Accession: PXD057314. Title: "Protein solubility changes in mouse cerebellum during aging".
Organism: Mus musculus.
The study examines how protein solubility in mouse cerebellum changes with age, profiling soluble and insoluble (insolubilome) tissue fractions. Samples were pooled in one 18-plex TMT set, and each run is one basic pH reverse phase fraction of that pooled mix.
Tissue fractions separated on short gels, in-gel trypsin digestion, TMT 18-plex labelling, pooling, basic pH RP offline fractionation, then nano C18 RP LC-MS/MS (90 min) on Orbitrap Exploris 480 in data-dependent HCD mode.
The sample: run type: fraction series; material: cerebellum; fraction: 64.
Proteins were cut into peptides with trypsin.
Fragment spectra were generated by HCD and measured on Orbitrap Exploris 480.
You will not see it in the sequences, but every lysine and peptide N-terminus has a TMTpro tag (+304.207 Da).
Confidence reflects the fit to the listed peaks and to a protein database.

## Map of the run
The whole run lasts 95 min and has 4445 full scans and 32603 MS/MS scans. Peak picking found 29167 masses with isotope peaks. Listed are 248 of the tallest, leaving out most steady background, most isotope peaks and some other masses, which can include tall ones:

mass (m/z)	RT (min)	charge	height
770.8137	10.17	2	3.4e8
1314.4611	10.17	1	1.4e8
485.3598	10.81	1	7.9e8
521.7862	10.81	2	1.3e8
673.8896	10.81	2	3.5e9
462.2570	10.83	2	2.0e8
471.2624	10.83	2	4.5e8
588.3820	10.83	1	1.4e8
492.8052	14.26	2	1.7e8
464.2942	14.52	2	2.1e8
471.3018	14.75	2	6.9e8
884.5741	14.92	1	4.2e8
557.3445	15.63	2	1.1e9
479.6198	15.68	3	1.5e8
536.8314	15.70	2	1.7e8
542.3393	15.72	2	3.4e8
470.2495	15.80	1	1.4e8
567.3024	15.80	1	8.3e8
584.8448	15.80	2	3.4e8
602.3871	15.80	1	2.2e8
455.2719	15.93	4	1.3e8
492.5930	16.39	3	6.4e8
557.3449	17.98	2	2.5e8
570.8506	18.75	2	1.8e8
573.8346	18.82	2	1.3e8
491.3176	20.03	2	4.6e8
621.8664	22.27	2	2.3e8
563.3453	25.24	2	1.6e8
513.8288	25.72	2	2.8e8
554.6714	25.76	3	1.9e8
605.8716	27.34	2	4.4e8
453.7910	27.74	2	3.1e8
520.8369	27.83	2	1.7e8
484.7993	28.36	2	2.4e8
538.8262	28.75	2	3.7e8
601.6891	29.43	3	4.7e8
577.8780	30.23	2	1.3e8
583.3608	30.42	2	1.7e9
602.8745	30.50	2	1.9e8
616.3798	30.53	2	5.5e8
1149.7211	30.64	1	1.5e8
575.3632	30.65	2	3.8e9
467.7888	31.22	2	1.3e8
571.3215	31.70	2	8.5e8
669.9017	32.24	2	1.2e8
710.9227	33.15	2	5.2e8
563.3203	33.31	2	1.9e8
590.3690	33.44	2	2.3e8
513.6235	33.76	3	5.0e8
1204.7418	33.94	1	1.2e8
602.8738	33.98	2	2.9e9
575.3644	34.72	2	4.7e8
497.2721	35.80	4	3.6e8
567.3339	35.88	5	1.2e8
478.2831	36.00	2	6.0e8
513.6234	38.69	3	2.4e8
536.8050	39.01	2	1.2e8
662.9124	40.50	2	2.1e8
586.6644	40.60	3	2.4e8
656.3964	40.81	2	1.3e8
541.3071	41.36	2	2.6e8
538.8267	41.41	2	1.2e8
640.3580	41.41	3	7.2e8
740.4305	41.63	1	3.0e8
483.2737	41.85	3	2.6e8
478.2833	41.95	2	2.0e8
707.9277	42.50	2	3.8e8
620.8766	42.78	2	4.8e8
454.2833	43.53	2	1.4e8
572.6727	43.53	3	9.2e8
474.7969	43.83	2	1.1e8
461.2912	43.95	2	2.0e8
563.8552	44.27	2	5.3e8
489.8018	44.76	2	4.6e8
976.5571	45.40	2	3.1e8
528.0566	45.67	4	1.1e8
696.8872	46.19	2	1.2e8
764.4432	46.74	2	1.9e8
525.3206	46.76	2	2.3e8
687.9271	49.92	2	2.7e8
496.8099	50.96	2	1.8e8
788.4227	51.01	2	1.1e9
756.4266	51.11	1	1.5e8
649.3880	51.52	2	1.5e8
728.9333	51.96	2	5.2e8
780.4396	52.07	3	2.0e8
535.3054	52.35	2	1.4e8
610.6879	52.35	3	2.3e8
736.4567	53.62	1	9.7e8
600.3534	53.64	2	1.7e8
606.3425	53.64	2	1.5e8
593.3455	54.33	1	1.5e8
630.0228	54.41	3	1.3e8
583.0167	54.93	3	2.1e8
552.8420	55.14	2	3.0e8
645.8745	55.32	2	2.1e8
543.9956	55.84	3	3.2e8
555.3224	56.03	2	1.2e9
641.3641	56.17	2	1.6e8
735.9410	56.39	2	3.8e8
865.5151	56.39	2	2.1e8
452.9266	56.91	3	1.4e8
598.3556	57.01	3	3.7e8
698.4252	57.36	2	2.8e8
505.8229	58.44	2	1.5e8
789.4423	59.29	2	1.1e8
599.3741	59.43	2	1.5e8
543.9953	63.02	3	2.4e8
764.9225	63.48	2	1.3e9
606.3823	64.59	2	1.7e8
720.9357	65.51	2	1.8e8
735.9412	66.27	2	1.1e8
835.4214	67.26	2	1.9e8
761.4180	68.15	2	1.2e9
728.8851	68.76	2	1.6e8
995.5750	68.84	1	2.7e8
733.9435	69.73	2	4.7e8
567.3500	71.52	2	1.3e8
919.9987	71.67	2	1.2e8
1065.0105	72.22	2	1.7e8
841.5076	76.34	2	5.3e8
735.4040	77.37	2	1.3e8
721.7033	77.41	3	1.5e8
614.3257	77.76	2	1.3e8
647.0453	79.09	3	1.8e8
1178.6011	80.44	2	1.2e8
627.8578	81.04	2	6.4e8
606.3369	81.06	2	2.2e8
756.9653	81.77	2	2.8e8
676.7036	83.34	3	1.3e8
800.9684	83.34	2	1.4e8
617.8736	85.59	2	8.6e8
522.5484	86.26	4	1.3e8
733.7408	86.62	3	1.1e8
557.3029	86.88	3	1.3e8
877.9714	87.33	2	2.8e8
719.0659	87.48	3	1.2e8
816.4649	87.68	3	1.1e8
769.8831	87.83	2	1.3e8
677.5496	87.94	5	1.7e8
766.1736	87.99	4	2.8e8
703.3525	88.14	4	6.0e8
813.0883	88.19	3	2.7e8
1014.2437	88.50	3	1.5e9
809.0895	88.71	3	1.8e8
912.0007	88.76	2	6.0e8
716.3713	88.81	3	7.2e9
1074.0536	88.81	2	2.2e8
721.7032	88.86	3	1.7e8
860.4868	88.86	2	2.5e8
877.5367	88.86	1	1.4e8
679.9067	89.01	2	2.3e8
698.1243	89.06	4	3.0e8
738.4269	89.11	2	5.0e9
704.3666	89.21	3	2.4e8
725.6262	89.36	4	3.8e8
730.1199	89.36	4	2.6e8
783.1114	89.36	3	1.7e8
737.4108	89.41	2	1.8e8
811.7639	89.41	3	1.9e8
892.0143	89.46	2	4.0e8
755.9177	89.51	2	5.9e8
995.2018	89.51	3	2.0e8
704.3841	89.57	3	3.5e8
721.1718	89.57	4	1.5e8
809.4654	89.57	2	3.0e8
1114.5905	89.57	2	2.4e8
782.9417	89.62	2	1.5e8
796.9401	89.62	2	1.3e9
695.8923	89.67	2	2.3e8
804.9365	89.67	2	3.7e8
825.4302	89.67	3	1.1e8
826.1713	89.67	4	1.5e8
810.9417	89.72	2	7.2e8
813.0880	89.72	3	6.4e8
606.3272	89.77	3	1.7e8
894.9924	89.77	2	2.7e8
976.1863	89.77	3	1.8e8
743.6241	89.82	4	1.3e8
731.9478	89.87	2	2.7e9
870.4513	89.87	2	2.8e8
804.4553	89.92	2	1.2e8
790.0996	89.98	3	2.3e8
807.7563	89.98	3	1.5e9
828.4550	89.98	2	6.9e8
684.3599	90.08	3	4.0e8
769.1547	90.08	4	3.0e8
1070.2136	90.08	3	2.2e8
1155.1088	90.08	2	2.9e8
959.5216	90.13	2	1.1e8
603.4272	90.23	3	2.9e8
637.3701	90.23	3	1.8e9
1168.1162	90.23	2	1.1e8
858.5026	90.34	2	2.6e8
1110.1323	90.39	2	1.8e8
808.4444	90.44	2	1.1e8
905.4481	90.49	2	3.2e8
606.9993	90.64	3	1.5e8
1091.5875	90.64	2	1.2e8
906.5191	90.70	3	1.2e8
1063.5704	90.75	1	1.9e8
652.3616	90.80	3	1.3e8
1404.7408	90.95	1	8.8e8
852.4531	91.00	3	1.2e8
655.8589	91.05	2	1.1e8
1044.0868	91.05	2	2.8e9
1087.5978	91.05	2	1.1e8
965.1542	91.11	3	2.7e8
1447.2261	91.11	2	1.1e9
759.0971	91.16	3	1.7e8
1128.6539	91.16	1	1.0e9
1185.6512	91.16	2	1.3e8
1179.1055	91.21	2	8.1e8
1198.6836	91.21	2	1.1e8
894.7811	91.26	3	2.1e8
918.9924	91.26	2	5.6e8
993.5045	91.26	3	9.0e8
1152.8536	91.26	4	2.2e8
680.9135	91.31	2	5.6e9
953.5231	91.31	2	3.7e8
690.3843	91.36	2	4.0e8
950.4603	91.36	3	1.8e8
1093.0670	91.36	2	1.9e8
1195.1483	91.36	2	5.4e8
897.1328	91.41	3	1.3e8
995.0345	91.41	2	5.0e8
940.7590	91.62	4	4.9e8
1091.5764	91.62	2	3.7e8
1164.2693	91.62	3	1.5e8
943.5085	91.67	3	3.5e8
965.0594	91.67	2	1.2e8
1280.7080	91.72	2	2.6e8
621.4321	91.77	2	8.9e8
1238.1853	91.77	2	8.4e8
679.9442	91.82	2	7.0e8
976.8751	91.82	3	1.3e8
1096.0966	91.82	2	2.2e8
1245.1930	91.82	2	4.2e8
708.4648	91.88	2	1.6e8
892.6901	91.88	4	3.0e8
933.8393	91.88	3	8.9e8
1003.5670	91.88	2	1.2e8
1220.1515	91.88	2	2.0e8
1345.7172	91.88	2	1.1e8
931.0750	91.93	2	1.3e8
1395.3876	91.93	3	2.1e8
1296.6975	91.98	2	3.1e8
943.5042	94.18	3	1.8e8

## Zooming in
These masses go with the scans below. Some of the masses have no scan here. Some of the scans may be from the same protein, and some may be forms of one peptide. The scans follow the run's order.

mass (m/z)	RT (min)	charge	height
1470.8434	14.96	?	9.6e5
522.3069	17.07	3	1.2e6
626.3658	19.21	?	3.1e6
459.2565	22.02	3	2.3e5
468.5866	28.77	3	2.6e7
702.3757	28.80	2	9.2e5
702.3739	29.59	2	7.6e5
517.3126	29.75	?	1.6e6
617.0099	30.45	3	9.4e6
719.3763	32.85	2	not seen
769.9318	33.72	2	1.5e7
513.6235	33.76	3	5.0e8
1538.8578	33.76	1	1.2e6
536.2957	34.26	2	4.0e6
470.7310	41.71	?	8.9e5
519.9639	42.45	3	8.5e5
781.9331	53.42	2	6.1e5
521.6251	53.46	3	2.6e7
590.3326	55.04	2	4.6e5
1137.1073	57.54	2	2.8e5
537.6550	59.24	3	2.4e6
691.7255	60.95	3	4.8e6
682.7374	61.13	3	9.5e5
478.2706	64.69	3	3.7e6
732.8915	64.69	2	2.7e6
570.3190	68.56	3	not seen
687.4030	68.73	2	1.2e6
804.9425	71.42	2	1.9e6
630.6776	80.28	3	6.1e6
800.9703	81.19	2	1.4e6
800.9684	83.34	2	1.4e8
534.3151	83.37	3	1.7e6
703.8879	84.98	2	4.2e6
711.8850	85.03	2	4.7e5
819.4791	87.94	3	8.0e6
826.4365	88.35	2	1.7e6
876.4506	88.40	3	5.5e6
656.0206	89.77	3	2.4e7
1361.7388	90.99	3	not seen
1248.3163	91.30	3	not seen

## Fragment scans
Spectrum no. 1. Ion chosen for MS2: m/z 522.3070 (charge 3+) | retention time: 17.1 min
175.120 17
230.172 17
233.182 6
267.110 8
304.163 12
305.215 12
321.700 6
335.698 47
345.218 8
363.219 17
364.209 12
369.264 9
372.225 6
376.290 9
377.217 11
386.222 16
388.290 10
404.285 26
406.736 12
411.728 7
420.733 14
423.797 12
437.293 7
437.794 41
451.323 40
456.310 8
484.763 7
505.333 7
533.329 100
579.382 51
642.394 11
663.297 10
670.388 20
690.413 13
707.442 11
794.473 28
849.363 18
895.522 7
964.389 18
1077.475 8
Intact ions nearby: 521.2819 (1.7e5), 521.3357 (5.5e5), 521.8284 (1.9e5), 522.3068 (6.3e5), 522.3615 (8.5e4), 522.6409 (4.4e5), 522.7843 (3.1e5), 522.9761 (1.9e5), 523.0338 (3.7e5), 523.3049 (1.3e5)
Suggested sequence: VEHTSQGAK [99%]
Peak annotations:
ion	m/z
internal EH	267.11
intact tag	305.22
b3²⁺	335.70
a1	376.29
b4-H2O²⁺	377.22
b4²⁺	386.22
b1	404.29
b5-H2O²⁺	420.73
y1	451.32
b6-H2O²⁺	484.76
a2	505.33
b2	533.33
y3	579.38
a3	642.39
b3	670.39
y4-NH3	690.41
y4	707.44
y5	794.47
y6	895.52

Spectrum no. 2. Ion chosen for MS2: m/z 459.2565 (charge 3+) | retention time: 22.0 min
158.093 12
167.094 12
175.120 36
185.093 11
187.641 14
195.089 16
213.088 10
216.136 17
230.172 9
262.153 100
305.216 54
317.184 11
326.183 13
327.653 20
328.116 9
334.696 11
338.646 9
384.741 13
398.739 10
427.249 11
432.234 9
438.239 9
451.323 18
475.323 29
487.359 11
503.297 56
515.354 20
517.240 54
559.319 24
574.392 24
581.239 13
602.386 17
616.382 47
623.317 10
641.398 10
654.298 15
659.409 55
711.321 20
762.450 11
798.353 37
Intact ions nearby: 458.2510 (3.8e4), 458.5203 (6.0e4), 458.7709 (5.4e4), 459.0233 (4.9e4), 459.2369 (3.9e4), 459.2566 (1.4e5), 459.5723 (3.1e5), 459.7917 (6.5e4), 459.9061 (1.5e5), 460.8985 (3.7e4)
Suggested sequence: M(+15.99)GNHLTNLR [95%]
Peak annotations:
ion	m/z
y1-NH3	158.09
y1	175.12
intact tag	305.22
y4	503.30
b3-CH4SO	559.32
y5	616.38
b3	623.32

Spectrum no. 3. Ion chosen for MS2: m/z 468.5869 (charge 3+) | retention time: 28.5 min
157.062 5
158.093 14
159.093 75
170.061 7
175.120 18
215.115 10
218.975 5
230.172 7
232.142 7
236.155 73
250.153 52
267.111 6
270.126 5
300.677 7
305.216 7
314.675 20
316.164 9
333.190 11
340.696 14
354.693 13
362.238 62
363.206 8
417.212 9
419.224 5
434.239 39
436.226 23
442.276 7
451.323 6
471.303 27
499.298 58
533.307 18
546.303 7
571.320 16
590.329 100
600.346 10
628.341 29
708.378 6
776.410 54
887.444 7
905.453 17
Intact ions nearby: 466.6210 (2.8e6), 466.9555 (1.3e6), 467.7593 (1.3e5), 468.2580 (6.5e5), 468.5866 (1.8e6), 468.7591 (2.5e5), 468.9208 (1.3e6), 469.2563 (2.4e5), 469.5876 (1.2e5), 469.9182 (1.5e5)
Suggested sequence: GHEWGVTTGR [99%]
Peak annotations:
ion	m/z
y1-NH3	158.09
imm(W)	159.09
y1	175.12
y2-NH3	215.12
y2	232.14
b2²⁺	250.15
internal HE	267.11
intact tag	305.22
b3²⁺	314.68
y3-NH3	316.16
y3	333.19
b1	362.24
y4-NH3	417.21
y4	434.24
b5²⁺	436.23
a2	471.30
b2	499.30
y5	533.31
y6	590.33
a3	600.35
b3	628.34
y7	776.41
y8-H2O	887.44
y8	905.45

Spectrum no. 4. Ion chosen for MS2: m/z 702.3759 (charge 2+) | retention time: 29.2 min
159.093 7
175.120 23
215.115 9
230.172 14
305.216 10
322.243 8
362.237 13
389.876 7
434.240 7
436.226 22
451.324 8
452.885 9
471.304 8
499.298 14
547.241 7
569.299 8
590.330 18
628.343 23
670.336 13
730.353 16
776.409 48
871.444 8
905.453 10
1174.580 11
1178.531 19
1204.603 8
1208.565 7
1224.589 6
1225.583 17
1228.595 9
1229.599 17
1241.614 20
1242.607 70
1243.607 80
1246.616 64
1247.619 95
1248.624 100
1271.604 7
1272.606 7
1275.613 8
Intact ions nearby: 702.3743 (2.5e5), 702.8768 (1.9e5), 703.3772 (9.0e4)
The same neutral mass as scan 3, in a different charge state. Recurring here: scan 3's b2, b3, b5²⁺, y1, y4, y6, y7 and y8.
Suggested sequence: GHEWGVTTGR [99%]
Peak annotations:
ion	m/z
imm(W)	159.09
y1	175.12
y2-NH3	215.12
intact tag	305.22
b1	362.24
y4	434.24
b5²⁺	436.23
a2	471.30
b2	499.30
y6	590.33
b3	628.34
y7	776.41
b5	871.44
y8	905.45

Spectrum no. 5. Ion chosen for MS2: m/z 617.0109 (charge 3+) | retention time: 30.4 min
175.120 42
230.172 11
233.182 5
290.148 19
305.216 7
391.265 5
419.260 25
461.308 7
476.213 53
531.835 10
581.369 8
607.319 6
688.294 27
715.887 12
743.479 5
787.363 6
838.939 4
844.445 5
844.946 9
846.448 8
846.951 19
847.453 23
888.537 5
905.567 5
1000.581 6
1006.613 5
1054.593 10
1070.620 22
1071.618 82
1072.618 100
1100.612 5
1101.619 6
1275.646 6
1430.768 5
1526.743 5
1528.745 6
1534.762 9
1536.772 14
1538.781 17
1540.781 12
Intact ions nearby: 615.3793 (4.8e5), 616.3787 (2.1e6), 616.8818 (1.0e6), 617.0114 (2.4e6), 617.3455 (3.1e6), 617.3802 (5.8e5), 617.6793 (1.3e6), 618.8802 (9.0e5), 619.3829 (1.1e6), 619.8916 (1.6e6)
Suggested sequence: NPNKVPDGEDR [99%]
Peak annotations:
ion	m/z
y1	175.12
y2	290.15
intact tag	305.22
a1	391.27
b1	419.26
y4	476.21
b4²⁺	531.84
b5²⁺	581.37
y6	688.29
y10²⁺	715.89
internal PNKV	743.48
y7	787.36
y10	1430.77

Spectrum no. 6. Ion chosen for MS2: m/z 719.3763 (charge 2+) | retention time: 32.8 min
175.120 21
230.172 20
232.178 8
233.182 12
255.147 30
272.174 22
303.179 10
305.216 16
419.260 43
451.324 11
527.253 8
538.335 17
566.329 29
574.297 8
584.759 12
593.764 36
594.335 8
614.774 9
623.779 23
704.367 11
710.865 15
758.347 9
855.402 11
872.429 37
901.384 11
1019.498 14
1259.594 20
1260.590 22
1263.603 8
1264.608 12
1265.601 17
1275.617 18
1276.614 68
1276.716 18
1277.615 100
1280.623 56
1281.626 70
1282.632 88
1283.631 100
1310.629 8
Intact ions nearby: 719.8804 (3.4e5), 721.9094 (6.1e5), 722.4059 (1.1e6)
Suggested sequence: NFPNSTNSPR [99%]
Peak annotations:
ion	m/z
y1	175.12
y2-NH3	255.15
y2	272.17
intact tag	305.22
b1	419.26
a2	538.34
b2	566.33
y5	574.30
precursor-NH3²⁺	710.87
y7-NH3	758.35
y8-NH3	855.40
y8	872.43
y9	1019.50

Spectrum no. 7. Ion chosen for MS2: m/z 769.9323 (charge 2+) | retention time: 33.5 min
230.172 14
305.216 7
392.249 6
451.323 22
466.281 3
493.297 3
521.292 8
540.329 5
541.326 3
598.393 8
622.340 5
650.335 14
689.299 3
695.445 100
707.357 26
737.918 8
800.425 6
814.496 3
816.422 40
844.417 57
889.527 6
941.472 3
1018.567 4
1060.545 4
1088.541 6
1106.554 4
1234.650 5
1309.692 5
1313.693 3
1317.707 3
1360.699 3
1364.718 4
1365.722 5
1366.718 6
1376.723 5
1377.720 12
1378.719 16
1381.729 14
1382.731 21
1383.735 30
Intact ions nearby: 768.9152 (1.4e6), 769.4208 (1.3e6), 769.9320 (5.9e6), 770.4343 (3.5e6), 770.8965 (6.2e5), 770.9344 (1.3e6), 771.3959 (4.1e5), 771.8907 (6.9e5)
Suggested sequence: SEEGHPFK [99%]
Peak annotations:
ion	m/z
intact tag	305.22
b1	392.25
y1	451.32
a2	493.30
b2	521.29
y2	598.39
a3	622.34
b3	650.34
y3	695.45
b4	707.36
y4-H2O	814.50
a5	816.42
b5	844.42
y5	889.53
b6	941.47
y6	1018.57
a7	1060.55
b7	1088.54

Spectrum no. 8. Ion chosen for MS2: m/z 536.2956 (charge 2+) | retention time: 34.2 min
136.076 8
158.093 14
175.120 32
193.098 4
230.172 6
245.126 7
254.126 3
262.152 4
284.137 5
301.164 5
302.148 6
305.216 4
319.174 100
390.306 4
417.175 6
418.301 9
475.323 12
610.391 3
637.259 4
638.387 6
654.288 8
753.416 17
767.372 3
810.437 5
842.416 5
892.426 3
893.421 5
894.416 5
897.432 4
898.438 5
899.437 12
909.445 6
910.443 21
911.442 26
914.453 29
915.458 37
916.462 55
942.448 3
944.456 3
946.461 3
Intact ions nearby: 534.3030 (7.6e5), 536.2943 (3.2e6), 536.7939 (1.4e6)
Suggested sequence: LGYDGSR [99%]
Peak annotations:
ion	m/z
imm(Y)	136.08
y1-NH3	158.09
y1	175.12
y2-NH3	245.13
y2	262.15
y3-H2O	301.16
y3-NH3	302.15
intact tag	305.22
y3	319.17
a1	390.31
y4-NH3	417.18
b1	418.30
b2	475.32
a3	610.39
y6-NH3	637.26
b3	638.39
y6	654.29
b4	753.42
b5	810.44

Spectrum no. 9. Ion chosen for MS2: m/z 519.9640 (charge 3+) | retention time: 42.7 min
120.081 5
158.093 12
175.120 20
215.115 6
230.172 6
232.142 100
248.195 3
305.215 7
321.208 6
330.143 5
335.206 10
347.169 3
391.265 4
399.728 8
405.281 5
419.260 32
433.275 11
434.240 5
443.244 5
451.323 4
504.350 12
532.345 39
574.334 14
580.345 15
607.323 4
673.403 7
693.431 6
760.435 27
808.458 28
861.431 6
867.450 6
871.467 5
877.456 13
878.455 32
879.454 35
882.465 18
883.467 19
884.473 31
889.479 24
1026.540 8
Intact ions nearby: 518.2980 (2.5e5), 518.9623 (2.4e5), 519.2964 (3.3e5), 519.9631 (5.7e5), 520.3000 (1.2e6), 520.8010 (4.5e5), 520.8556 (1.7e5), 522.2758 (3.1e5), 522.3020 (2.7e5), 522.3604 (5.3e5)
Suggested sequence: NIHESVSAQIR [99%]
Peak annotations:
ion	m/z
y1-NH3	158.09
y1	175.12
intact tag	305.22
b3²⁺	335.21
a1	391.27
b4²⁺	399.73
b1	419.26
b5-H2O²⁺	434.24
b5²⁺	443.24
a2	504.35
b2	532.35
y5	574.33
y6	673.40
y7	760.44
y8-H2O	871.47
y8	889.48
y9	1026.54

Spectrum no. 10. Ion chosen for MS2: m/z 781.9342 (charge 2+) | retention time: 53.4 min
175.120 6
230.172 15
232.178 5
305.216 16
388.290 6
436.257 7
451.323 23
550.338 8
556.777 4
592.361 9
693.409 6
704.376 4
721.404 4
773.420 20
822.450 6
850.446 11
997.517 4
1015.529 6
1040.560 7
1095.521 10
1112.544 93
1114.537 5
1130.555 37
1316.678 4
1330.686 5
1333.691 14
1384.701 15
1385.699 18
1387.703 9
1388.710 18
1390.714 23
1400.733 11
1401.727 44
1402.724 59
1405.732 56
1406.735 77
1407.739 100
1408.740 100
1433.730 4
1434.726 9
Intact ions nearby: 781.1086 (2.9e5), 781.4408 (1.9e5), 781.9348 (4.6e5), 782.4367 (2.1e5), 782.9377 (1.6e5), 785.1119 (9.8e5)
Suggested sequence: MREEFDK [95%]
Peak annotations:
ion	m/z
intact tag	305.22
b1	436.26
y1	451.32
b6²⁺	556.78
b2	592.36
a3	693.41
b3-NH3	704.38
b3	721.40
precursor-NH3²⁺	773.42
a4	822.45
b4	850.45
b5	997.52
b6-NH3	1095.52
b6	1112.54

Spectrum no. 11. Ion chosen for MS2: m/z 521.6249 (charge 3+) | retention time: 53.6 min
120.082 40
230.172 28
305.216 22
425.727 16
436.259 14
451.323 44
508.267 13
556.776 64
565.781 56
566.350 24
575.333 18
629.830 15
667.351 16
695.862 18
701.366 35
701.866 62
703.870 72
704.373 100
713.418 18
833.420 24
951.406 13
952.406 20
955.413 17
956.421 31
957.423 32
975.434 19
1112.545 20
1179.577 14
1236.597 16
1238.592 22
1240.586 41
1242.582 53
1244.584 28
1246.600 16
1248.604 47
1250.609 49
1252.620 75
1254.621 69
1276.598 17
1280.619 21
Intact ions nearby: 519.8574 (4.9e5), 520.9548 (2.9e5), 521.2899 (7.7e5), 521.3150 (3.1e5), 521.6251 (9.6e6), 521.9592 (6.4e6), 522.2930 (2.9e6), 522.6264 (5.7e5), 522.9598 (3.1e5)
Same neutral mass as scan 10, in a different charge state and at about the same time. The peaks in common include scan 10's b1, b6, b6²⁺ and y1.
Suggested sequence: MREEFDK [95%]
Peak annotations:
ion	m/z
imm(F)	120.08
intact tag	305.22
b4²⁺	425.73
b1	436.26
y1	451.32
b6²⁺	556.78
y2	566.35
b2-NH3	575.33
b3-NH3	704.37
y3	713.42
b4-NH3	833.42
b6	1112.55

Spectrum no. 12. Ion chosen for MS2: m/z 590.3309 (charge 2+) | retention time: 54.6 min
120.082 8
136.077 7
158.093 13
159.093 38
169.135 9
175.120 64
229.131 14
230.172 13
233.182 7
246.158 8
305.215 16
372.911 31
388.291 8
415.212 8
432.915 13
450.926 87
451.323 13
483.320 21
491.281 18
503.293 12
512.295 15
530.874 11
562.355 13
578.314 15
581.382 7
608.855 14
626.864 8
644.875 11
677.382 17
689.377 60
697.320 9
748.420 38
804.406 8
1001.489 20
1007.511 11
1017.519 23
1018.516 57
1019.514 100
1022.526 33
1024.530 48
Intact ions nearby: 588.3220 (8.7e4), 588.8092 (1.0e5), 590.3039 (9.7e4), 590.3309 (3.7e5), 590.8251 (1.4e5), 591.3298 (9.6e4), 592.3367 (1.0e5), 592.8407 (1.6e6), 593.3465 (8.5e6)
Suggested sequence: ADSVAWAR [99%]
Peak annotations:
ion	m/z
y1-NH3	158.09
imm(W)	159.09
y1	175.12
y2-NH3	229.13
y2	246.16
intact tag	305.22
y3-NH3	415.21
b2	491.28
b3	578.31
b4	677.38
y6	689.38
b5	748.42
y7	804.41

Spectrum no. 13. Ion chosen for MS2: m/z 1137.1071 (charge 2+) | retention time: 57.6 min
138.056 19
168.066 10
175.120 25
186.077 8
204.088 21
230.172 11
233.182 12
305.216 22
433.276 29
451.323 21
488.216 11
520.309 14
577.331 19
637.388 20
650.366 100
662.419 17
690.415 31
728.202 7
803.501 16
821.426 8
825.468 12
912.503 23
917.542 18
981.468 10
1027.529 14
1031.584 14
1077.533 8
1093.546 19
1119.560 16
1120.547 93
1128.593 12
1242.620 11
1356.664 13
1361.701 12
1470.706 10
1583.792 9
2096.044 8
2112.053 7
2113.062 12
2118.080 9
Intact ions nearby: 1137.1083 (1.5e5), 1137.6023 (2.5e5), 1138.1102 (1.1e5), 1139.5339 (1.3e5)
Suggested sequence: QSGILNNSQDSSTGEK [99%]
Peak annotations:
ion	m/z
intact tag	305.22
b1	433.28
y1	451.32
b2	520.31
b3	577.33
y3	637.39
a4	662.42
b4	690.42
b5	803.50
y5	825.47
y6	912.50
b6	917.54
y7	1027.53
b7	1031.58
precursor-NH3²⁺	1128.59
y9	1242.62
y10	1356.66
b10	1361.70
y11	1470.71
y12	1583.79

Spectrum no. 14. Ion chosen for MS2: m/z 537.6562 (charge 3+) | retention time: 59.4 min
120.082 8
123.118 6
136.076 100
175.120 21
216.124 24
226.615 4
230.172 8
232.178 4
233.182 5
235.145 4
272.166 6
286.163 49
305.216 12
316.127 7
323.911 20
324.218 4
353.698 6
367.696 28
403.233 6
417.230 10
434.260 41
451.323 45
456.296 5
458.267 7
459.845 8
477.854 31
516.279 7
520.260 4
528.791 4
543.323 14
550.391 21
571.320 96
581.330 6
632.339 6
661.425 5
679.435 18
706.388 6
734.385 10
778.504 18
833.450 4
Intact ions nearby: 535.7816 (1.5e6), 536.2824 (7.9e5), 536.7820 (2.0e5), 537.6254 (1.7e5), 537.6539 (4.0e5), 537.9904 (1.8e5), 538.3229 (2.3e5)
Suggested sequence: EHYVVEVK [99%]
Peak annotations:
ion	m/z
imm(Y)	136.08
b2²⁺	286.16
intact tag	305.22
b3²⁺	367.70
b4²⁺	417.23
b1	434.26
y1	451.32
a2	543.32
y2	550.39
b2	571.32
y3-H2O	661.43
y3	679.44
a3	706.39
b3	734.39
y4	778.50
b4	833.45

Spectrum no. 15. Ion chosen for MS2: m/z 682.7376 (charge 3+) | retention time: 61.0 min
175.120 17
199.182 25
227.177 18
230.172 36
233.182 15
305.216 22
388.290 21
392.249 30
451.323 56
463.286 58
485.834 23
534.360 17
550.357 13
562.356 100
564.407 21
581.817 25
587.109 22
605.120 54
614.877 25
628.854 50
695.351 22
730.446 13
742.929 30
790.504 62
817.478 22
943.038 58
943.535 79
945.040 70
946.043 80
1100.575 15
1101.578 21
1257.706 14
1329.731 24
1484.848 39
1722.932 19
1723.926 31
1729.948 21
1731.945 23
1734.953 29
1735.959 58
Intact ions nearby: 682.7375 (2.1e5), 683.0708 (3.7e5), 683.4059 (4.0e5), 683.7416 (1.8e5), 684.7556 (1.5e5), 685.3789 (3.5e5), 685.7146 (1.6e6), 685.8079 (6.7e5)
Suggested sequence: SAVPASPARDPELK [99%]
Peak annotations:
ion	m/z
intact tag	305.22
b1	392.25
y1	451.32
b2	463.29
a3	534.36
b3	562.36
y2	564.41
b10²⁺	628.85
b5	730.45
y11²⁺	742.93
y4	790.50
b6	817.48
y11	1484.85

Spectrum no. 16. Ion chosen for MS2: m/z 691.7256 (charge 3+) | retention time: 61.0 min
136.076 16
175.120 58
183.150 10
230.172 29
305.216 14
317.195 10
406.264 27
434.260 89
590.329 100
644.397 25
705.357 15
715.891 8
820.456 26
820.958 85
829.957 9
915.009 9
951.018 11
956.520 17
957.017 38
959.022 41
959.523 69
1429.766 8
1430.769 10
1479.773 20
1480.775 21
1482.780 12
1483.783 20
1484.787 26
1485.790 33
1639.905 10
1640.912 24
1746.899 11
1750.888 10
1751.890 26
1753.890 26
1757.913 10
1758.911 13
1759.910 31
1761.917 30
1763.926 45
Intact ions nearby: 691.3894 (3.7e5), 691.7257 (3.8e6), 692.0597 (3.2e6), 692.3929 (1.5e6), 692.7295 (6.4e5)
Suggested sequence: EPLYEKDSSVAAR [99%]
Peak annotations:
ion	m/z
imm(Y)	136.08
y1	175.12
intact tag	305.22
y3	317.20
a1	406.26
b1	434.26
y6	590.33
b3	644.40
y7	705.36
y12²⁺	820.46
y10	1429.77
y10+i	1430.77
y12	1639.91

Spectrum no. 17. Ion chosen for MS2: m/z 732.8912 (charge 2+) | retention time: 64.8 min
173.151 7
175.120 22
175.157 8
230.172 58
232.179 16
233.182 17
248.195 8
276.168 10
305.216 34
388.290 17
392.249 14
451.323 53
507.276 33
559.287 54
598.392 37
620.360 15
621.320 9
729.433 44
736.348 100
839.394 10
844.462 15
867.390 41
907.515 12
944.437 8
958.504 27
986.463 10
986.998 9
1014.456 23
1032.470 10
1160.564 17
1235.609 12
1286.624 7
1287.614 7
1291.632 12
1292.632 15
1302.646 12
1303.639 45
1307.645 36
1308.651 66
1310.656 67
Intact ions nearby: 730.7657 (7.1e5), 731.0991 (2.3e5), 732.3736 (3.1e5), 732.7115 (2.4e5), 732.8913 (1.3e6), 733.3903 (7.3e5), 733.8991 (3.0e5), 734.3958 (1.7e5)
Suggested sequence: SDNDMFK [99%]
Peak annotations:
ion	m/z
intact tag	305.22
b1	392.25
y1	451.32
b2	507.28
y2	598.39
b3	621.32
y3	729.43
b4	736.35
a5	839.39
y4	844.46
b5	867.39
y5	958.50
a6	986.46
b6	1014.46

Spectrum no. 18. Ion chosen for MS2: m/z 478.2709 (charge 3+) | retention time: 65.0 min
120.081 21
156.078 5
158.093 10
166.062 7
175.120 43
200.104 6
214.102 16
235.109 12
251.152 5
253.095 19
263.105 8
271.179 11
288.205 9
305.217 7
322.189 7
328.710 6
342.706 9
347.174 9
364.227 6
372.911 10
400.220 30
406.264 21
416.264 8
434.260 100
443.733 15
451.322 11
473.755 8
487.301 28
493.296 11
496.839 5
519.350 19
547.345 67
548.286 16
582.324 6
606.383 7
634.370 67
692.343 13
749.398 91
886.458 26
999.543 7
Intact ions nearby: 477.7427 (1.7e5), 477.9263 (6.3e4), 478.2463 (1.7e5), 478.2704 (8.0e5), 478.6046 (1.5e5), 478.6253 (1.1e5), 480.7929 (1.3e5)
Suggested sequence: EIHDFAQLR [99%]
Peak annotations:
ion	m/z
imm(F)	120.08
y1-NH3	158.09
y1	175.12
internal AQ	200.10
internal DF-CO	235.11
internal IH	251.15
internal HD	253.10
internal DF	263.11
y2-NH3	271.18
y2	288.21
intact tag	305.22
b3²⁺	342.71
internal FAQ	347.17
b4²⁺	400.22
a1	406.26
y3	416.26
b1	434.26
y7²⁺	443.73
b5²⁺	473.76
y4	487.30
a2	519.35
b2	547.35
y5	634.37
y6	749.40
y7	886.46
y8	999.54

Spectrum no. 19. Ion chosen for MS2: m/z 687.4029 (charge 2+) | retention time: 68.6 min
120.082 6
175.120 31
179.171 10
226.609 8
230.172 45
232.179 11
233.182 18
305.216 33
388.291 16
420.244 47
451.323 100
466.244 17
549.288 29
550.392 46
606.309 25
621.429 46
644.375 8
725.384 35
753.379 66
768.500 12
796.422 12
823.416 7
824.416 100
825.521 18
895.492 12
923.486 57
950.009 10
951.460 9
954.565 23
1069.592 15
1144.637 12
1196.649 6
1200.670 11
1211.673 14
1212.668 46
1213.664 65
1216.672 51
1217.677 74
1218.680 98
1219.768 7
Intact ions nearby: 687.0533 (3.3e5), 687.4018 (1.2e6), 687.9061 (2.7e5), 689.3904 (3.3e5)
Suggested sequence: DEGFAVK [99%]
Peak annotations:
ion	m/z
imm(F)	120.08
intact tag	305.22
b1	420.24
y1	451.32
b2	549.29
y2	550.39
b3	606.31
y3	621.43
a4	725.38
b4	753.38
y4	768.50
a5	796.42
b5	824.42
y5	825.52
a6	895.49
b6	923.49
y6	954.57

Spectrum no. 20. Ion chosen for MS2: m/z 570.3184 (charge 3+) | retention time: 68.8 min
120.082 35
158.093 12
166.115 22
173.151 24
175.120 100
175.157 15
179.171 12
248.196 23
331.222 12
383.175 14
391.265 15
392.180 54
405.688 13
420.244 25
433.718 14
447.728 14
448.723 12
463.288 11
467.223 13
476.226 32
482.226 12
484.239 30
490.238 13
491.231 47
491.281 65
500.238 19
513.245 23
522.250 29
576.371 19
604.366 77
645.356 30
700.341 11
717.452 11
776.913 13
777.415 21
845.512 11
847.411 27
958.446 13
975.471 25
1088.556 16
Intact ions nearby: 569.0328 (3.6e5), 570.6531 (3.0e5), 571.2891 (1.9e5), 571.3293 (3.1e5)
Suggested sequence: DALIQFQEERR [99%]
Peak annotations:
ion	m/z
imm(F)	120.08
y1-NH3	158.09
y2²⁺	166.12
y1	175.12
y2	331.22
b1	420.24
a2	463.29
b2	491.28
a3	576.37
b3	604.37
y10²⁺	645.36
y5-NH3	700.34
b4	717.45
b5	845.51
y6-NH3	847.41
y7-NH3	975.47
y8-NH3	1088.56

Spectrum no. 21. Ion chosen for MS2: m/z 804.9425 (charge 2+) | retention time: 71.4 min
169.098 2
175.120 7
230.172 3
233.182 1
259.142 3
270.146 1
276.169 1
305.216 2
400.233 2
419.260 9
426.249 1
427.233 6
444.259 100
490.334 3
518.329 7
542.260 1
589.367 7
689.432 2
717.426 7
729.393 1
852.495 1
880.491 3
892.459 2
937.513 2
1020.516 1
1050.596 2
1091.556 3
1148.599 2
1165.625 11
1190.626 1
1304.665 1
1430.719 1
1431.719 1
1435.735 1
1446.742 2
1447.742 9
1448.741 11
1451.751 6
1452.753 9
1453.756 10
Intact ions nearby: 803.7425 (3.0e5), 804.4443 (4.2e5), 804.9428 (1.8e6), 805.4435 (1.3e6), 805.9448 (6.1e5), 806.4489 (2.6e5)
Suggested sequence: NVAQYGLDPATR [99%]
Peak annotations:
ion	m/z
internal PA	169.10
y1	175.12
y2-NH3	259.14
internal PAT	270.15
y2	276.17
intact tag	305.22
b1	419.26
y4-H2O	426.25
y4-NH3	427.23
y4	444.26
a2	490.33
b2	518.33
y5-NH3	542.26
b3	589.37
a4	689.43
b4	717.43
y7	729.39
a5	852.50
b5	880.49
y8	892.46
b6	937.51
y9	1020.52
b7	1050.60
y10	1091.56
b8-NH3	1148.60
b8	1165.63
y11	1190.63

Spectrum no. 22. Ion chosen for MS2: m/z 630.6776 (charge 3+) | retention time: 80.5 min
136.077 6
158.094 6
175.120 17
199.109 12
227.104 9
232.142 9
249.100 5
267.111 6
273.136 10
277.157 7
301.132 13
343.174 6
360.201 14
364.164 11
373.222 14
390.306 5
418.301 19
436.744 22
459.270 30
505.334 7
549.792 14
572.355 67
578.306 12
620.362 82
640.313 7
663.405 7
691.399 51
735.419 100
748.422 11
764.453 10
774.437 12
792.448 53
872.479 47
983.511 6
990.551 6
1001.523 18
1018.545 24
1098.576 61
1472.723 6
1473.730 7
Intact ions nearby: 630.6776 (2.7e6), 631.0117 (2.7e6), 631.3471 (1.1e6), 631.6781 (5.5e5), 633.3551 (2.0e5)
Suggested sequence: LSDATPEHYLVQGR [99%]
Peak annotations:
ion	m/z
imm(Y)	136.08
y1-NH3	158.09
y1	175.12
internal TP	199.11
internal PE	227.10
y2	232.14
internal EH-H2O	249.10
internal EH	267.11
internal HY-CO	273.14
internal YL	277.16
internal HY	301.13
y3-NH3	343.17
y3	360.20
internal PEH	364.16
a1	390.31
b1	418.30
y7²⁺	436.74
y4	459.27
b2	505.33
y9²⁺	549.79
y5	572.36
b8²⁺	578.31
b3	620.36
internal PEHYL	640.31
a4	663.41
b4	691.40
y6	735.42
a5	764.45
b5-H2O	774.44
b5	792.45
y7	872.48
y8-H2O	983.51
a7	990.55
y8	1001.52
b7	1018.55
y9	1098.58
y13	1472.72
y13+i	1473.73

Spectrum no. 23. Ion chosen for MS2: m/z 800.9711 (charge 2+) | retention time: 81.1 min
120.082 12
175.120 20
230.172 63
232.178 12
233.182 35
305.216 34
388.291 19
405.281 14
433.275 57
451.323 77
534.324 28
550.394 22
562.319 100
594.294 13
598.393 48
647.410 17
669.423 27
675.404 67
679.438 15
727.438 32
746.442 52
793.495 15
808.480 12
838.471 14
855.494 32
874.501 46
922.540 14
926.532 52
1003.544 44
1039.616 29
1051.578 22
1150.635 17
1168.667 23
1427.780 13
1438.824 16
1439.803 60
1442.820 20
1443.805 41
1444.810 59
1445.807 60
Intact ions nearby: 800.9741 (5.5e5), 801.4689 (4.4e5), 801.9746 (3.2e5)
Suggested sequence: QEIAQEFK [99%]
Peak annotations:
ion	m/z
imm(F)	120.08
intact tag	305.22
a1	405.28
b1	433.28
y1	451.32
a2	534.32
b2	562.32
y2	598.39
a3	647.41
b3	675.40
y3	727.44
b4	746.44
y4-NH3	838.47
y4	855.49
b5	874.50
y5	926.53
b6	1003.54
y6	1039.62
y7	1168.67

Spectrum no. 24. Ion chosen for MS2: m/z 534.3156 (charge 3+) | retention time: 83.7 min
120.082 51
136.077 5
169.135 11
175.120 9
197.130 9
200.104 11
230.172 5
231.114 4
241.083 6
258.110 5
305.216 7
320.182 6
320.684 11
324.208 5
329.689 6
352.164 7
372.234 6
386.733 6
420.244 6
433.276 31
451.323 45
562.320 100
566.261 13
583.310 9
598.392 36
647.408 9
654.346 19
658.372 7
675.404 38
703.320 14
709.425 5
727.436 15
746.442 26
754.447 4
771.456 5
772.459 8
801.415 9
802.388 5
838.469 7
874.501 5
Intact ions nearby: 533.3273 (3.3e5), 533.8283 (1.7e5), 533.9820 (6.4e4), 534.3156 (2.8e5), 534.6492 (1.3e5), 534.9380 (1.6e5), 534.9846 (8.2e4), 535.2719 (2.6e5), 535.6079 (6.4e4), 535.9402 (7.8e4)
The same neutral mass as scan 23, in a different charge state, but 3 min later. The peaks in common include that scan's b1, b2, b3, b4, b5, y1, y2 and y3.
Suggested sequence: QEIAQEFK [99%]
Peak annotations:
ion	m/z
imm(F)	120.08
internal AQ	200.10
internal QE	258.11
intact tag	305.22
b1	433.28
y1	451.32
b2	562.32
y2	598.39
a3	647.41
b3-NH3	658.37
b3	675.40
y3-H2O	709.43
y3	727.44
b4	746.44
y4-NH3	838.47
b5	874.50

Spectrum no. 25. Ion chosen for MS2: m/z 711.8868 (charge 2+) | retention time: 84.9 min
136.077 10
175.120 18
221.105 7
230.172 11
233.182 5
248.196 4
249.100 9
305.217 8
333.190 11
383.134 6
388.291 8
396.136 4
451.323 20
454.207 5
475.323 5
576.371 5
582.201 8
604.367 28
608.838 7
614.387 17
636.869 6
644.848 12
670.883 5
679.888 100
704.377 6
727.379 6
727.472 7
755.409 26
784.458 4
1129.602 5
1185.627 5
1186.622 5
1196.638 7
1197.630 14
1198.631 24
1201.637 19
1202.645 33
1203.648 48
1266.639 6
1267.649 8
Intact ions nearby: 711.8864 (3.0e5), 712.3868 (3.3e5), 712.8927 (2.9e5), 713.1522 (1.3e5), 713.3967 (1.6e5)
Suggested sequence: GLEPM(+15.99)LEASR [90%]
Peak annotations:
ion	m/z
y1	175.12
intact tag	305.22
y3	333.19
b2	475.32
a3	576.37
b3	604.37
precursor-CH4SO²⁺	679.89
y7-CH4SO	755.41
b5-CH4SO	784.46

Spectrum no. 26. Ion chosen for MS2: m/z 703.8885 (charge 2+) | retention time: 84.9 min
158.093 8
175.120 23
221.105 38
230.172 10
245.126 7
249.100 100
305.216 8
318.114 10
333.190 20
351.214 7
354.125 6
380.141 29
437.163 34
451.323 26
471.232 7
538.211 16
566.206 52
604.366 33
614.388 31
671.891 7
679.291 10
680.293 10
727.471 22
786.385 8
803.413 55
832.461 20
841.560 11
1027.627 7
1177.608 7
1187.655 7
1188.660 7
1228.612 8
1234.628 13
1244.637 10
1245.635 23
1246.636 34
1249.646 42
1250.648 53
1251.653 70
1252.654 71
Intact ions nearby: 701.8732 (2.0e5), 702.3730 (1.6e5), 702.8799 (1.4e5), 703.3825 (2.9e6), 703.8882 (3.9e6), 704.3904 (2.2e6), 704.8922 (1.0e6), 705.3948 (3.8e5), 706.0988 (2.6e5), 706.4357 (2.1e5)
Compared with scan 25, the neutral mass is about 16.00 Da lighter. The peaks in common include scan 25's b3, y1 and y3.
Suggested sequence: GLEPMLEASR [90%]
Peak annotations:
ion	m/z
y1-NH3	158.09
y1	175.12
y2-NH3	245.13
intact tag	305.22
y3	333.19
b3	604.37
y7-NH3	786.39
y7	803.41
b5	832.46

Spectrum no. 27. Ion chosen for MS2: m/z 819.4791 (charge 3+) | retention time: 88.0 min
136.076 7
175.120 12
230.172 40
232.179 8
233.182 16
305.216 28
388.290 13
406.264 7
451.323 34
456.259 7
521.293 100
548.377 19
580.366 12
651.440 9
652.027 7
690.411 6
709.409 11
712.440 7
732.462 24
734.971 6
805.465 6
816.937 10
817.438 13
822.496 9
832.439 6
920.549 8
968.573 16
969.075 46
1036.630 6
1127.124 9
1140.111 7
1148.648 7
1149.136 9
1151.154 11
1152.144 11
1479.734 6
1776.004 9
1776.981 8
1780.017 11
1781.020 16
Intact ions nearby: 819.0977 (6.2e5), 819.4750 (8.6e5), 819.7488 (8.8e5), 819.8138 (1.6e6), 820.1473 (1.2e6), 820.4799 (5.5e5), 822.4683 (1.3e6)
Suggested sequence: TDPPSADKTLLEEK [99%]
Peak annotations:
ion	m/z
intact tag	305.22
b1	406.26
y1	451.32
b2	521.29
y2	580.37
y3	709.41
y7²⁺	734.97
y4-NH3	805.47
y4	822.50
y12²⁺	968.57
y6	1036.63

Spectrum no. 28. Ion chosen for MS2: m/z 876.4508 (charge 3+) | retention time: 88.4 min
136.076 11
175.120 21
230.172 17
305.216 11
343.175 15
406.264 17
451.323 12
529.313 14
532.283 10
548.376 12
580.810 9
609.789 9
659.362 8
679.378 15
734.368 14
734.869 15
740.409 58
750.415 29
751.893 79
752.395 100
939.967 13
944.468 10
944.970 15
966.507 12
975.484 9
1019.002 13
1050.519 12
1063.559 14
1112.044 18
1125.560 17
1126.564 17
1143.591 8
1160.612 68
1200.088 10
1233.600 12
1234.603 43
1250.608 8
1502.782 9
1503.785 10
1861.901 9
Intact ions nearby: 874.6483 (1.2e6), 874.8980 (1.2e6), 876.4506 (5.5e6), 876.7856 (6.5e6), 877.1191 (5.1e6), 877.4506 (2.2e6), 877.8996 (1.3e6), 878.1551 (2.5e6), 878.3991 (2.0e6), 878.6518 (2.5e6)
Suggested sequence: TWSAPYDGERPPPEPNPLGSR [99%]
Peak annotations:
ion	m/z
imm(Y)	136.08
y1	175.12
intact tag	305.22
internal GER	343.18
b1	406.26
y5	529.31
y10²⁺	532.28
y11²⁺	580.81
b3	679.38
b10²⁺	734.37
b10²⁺+i	734.87
y7	740.41
b4	750.42
y14²⁺	751.89
y14²⁺+i	752.40
b14²⁺	944.47
b14²⁺+i	944.97
y9	966.51
y10	1063.56
b7	1125.56
b7+i	1126.56
y11-NH3	1143.59
y11	1160.61
y14	1502.78
y14+i	1503.79

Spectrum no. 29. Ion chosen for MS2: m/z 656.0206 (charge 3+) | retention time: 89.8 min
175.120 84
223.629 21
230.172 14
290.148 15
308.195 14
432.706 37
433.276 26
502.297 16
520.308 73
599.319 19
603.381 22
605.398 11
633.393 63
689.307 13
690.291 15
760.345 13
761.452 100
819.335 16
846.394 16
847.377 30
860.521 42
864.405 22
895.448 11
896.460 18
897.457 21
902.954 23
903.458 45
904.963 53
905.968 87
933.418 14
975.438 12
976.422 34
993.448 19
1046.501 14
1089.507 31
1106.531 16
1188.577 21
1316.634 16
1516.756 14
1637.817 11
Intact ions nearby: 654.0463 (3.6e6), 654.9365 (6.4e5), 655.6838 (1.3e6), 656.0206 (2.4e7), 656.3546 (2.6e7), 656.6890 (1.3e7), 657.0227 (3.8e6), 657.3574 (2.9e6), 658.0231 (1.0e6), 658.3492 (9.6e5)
Suggested sequence: QSLQVIESAMERDR [99%]
Peak annotations:
ion	m/z
y1	175.12
y3²⁺	223.63
y2	290.15
y7²⁺	432.71
b1	433.28
b2-H2O	502.30
b2	520.31
a3	605.40
b3	633.39
y5-NH3	689.31
y6-NH3	760.35
b4	761.45
y7-H2O	846.39
y7-NH3	847.38
b5	860.52
y7	864.41
y8-H2O	975.44
y8-NH3	976.42
y8	993.45
y9-NH3	1089.51
y9	1106.53
y10-NH3	1188.58
y11-NH3	1316.63
y13-NH3	1516.76

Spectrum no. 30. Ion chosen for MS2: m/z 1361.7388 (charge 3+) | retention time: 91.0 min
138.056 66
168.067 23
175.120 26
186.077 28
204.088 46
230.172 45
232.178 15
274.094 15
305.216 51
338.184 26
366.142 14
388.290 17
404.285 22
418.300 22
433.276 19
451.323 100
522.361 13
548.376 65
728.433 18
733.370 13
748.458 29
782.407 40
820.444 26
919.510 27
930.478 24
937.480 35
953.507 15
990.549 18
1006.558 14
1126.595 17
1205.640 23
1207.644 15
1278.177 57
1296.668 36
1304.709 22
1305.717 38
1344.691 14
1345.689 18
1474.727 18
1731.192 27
Suggested sequence: SLEGEVASQVPNTLNEVTPEKLDM(+15.99)TNNPK [90%]
Peak annotations:
ion	m/z
intact tag	305.22
y1	451.32
y2	548.38
b5	820.44
b6	919.51
b7	990.55
y12²⁺	1006.56
b9	1205.64
b10	1304.71

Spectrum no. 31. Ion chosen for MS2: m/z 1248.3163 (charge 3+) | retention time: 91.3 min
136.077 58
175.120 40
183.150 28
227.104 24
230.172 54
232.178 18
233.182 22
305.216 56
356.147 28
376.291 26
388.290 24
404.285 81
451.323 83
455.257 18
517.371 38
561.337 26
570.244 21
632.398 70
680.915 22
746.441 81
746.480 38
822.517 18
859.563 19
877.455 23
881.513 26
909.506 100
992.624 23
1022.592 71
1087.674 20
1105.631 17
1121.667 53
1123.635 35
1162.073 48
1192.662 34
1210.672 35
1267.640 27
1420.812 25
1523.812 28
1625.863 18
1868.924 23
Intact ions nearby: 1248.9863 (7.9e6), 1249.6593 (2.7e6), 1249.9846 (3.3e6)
Suggested sequence: VLDNYLTSPLPEEVDETSAEDEGISQRK [99%]
Peak annotations:
ion	m/z
imm(Y)	136.08
internal PE	227.10
intact tag	305.22
internal PEE	356.15
a1	376.29
b1	404.29
y1	451.32
b2	517.37
y7²⁺	561.34
internal PEEVD	570.24
b3	632.40
b4	746.44
y4	822.52
y13²⁺	877.46
a5	881.51
b5	909.51
y6	992.62
b6	1022.59
b7-H2O	1105.63
y7	1121.67
b7	1123.64
y18²⁺	1162.07
b8-H2O	1192.66
b8	1210.67
b10	1420.81
y11	1523.81
y14	1868.92

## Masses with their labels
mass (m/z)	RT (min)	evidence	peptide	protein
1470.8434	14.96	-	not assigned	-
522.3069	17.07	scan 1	VEHTSQGAK	Pygm
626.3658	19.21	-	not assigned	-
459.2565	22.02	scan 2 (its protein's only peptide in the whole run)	M(+15.99)GNHLTNLR	Ftl1 (rests on one peptide)
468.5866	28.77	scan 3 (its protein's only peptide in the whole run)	GHEWGVTTGR	Adss1 (rests on one peptide)
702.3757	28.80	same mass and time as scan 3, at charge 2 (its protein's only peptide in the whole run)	GHEWGVTTGR	Adss1 (rests on one peptide)
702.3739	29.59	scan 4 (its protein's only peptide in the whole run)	GHEWGVTTGR	Adss1 (rests on one peptide)
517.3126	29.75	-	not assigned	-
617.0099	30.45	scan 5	NPNKVPDGEDR	Rtn3
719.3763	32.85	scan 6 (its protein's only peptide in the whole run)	NFPNSTNSPR	Xiap (rests on one peptide)
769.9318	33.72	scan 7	SEEGHPFK	Rtn3
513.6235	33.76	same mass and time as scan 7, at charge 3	SEEGHPFK	Rtn3
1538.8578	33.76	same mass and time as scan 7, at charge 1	SEEGHPFK	Rtn3
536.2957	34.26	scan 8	LGYDGSR	Cc2d1a
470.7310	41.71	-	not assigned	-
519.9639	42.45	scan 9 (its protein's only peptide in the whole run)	NIHESVSAQIR	Camk1d (rests on one peptide)
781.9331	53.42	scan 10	MREEFDK	Nudt21
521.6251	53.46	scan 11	MREEFDK	Nudt21
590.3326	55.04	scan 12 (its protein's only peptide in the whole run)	ADSVAWAR	Susd2 (rests on one peptide)
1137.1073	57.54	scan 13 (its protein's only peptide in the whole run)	QSGILNNSQDSSTGEK	Zfp941 (rests on one peptide)
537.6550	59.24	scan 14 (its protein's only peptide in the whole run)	EHYVVEVK	Inpp4b (rests on one peptide)
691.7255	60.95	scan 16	EPLYEKDSSVAAR	Nudt21
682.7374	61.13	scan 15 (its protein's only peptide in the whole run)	SAVPASPARDPELK	Dmac1 (rests on one peptide)
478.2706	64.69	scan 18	EIHDFAQLR	Pald1
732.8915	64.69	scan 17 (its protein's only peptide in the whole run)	SDNDMFK	Rabep1 (rests on one peptide)
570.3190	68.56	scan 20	DALIQFQEERR	Mical1
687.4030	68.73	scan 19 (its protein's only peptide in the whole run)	DEGFAVK	Gfod1 (rests on one peptide)
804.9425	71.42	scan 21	NVAQYGLDPATR	Mical1
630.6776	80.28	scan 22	LSDATPEHYLVQGR	Pald1
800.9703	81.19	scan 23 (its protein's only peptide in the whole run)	QEIAQEFK	Anxa5 (rests on one peptide)
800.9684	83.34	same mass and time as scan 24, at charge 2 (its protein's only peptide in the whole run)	QEIAQEFK	Anxa5 (rests on one peptide)
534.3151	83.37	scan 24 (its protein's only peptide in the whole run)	QEIAQEFK	Anxa5 (rests on one peptide)
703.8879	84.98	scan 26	GLEPMLEASR	Cc2d1a
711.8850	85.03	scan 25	GLEPM(+15.99)LEASR	Cc2d1a
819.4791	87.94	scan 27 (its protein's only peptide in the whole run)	TDPPSADKTLLEEK	Grpel1 (rests on one peptide)
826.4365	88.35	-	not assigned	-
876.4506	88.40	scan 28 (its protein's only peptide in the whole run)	TWSAPYDGERPPPEPNPLGSR	Fhip1b (rests on one peptide)
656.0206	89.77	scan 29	QSLQVIESAMERDR	Clpp
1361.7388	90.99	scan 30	SLEGEVASQVPNTLNEVTPEKLDM(+15.99)TNNPK	Rtn3
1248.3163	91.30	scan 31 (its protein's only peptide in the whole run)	VLDNYLTSPLPEEVDETSAEDEGISQRK	Clic1 (rests on one peptide)

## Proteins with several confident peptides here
- Scans 5, 7 and 30: 3 peptides of Reticulon-3 (Rtn3, Q9ES97). These scans cover residues 188-198, 529-557 and 838-845 of its 964 residues.
- Scans 8, 25 and 26: 2 peptides of Coiled-coil and C2 domain-containing protein 1A (Cc2d1a, Q8K1A6). These scans cover residues 522-531 and 915-921 of its 943 residues.
- Scans 10, 11 and 16: 2 peptides of Cleavage and polyadenylation specificity factor subunit 5 (Nudt21, Q9CQF3). These scans cover residues 51-63 and 67-73 of its 227 residues.
- Scans 18 and 22: 2 peptides of Paladin (Pald1, P70261). These scans cover residues 88-101 and 214-222 of its 859 residues.
- Scans 20 and 21: 2 peptides of [F-actin]-monooxygenase MICAL1 (Mical1, Q8VDP3). These scans cover residues 454-465 and 1032-1042 of its 1048 residues.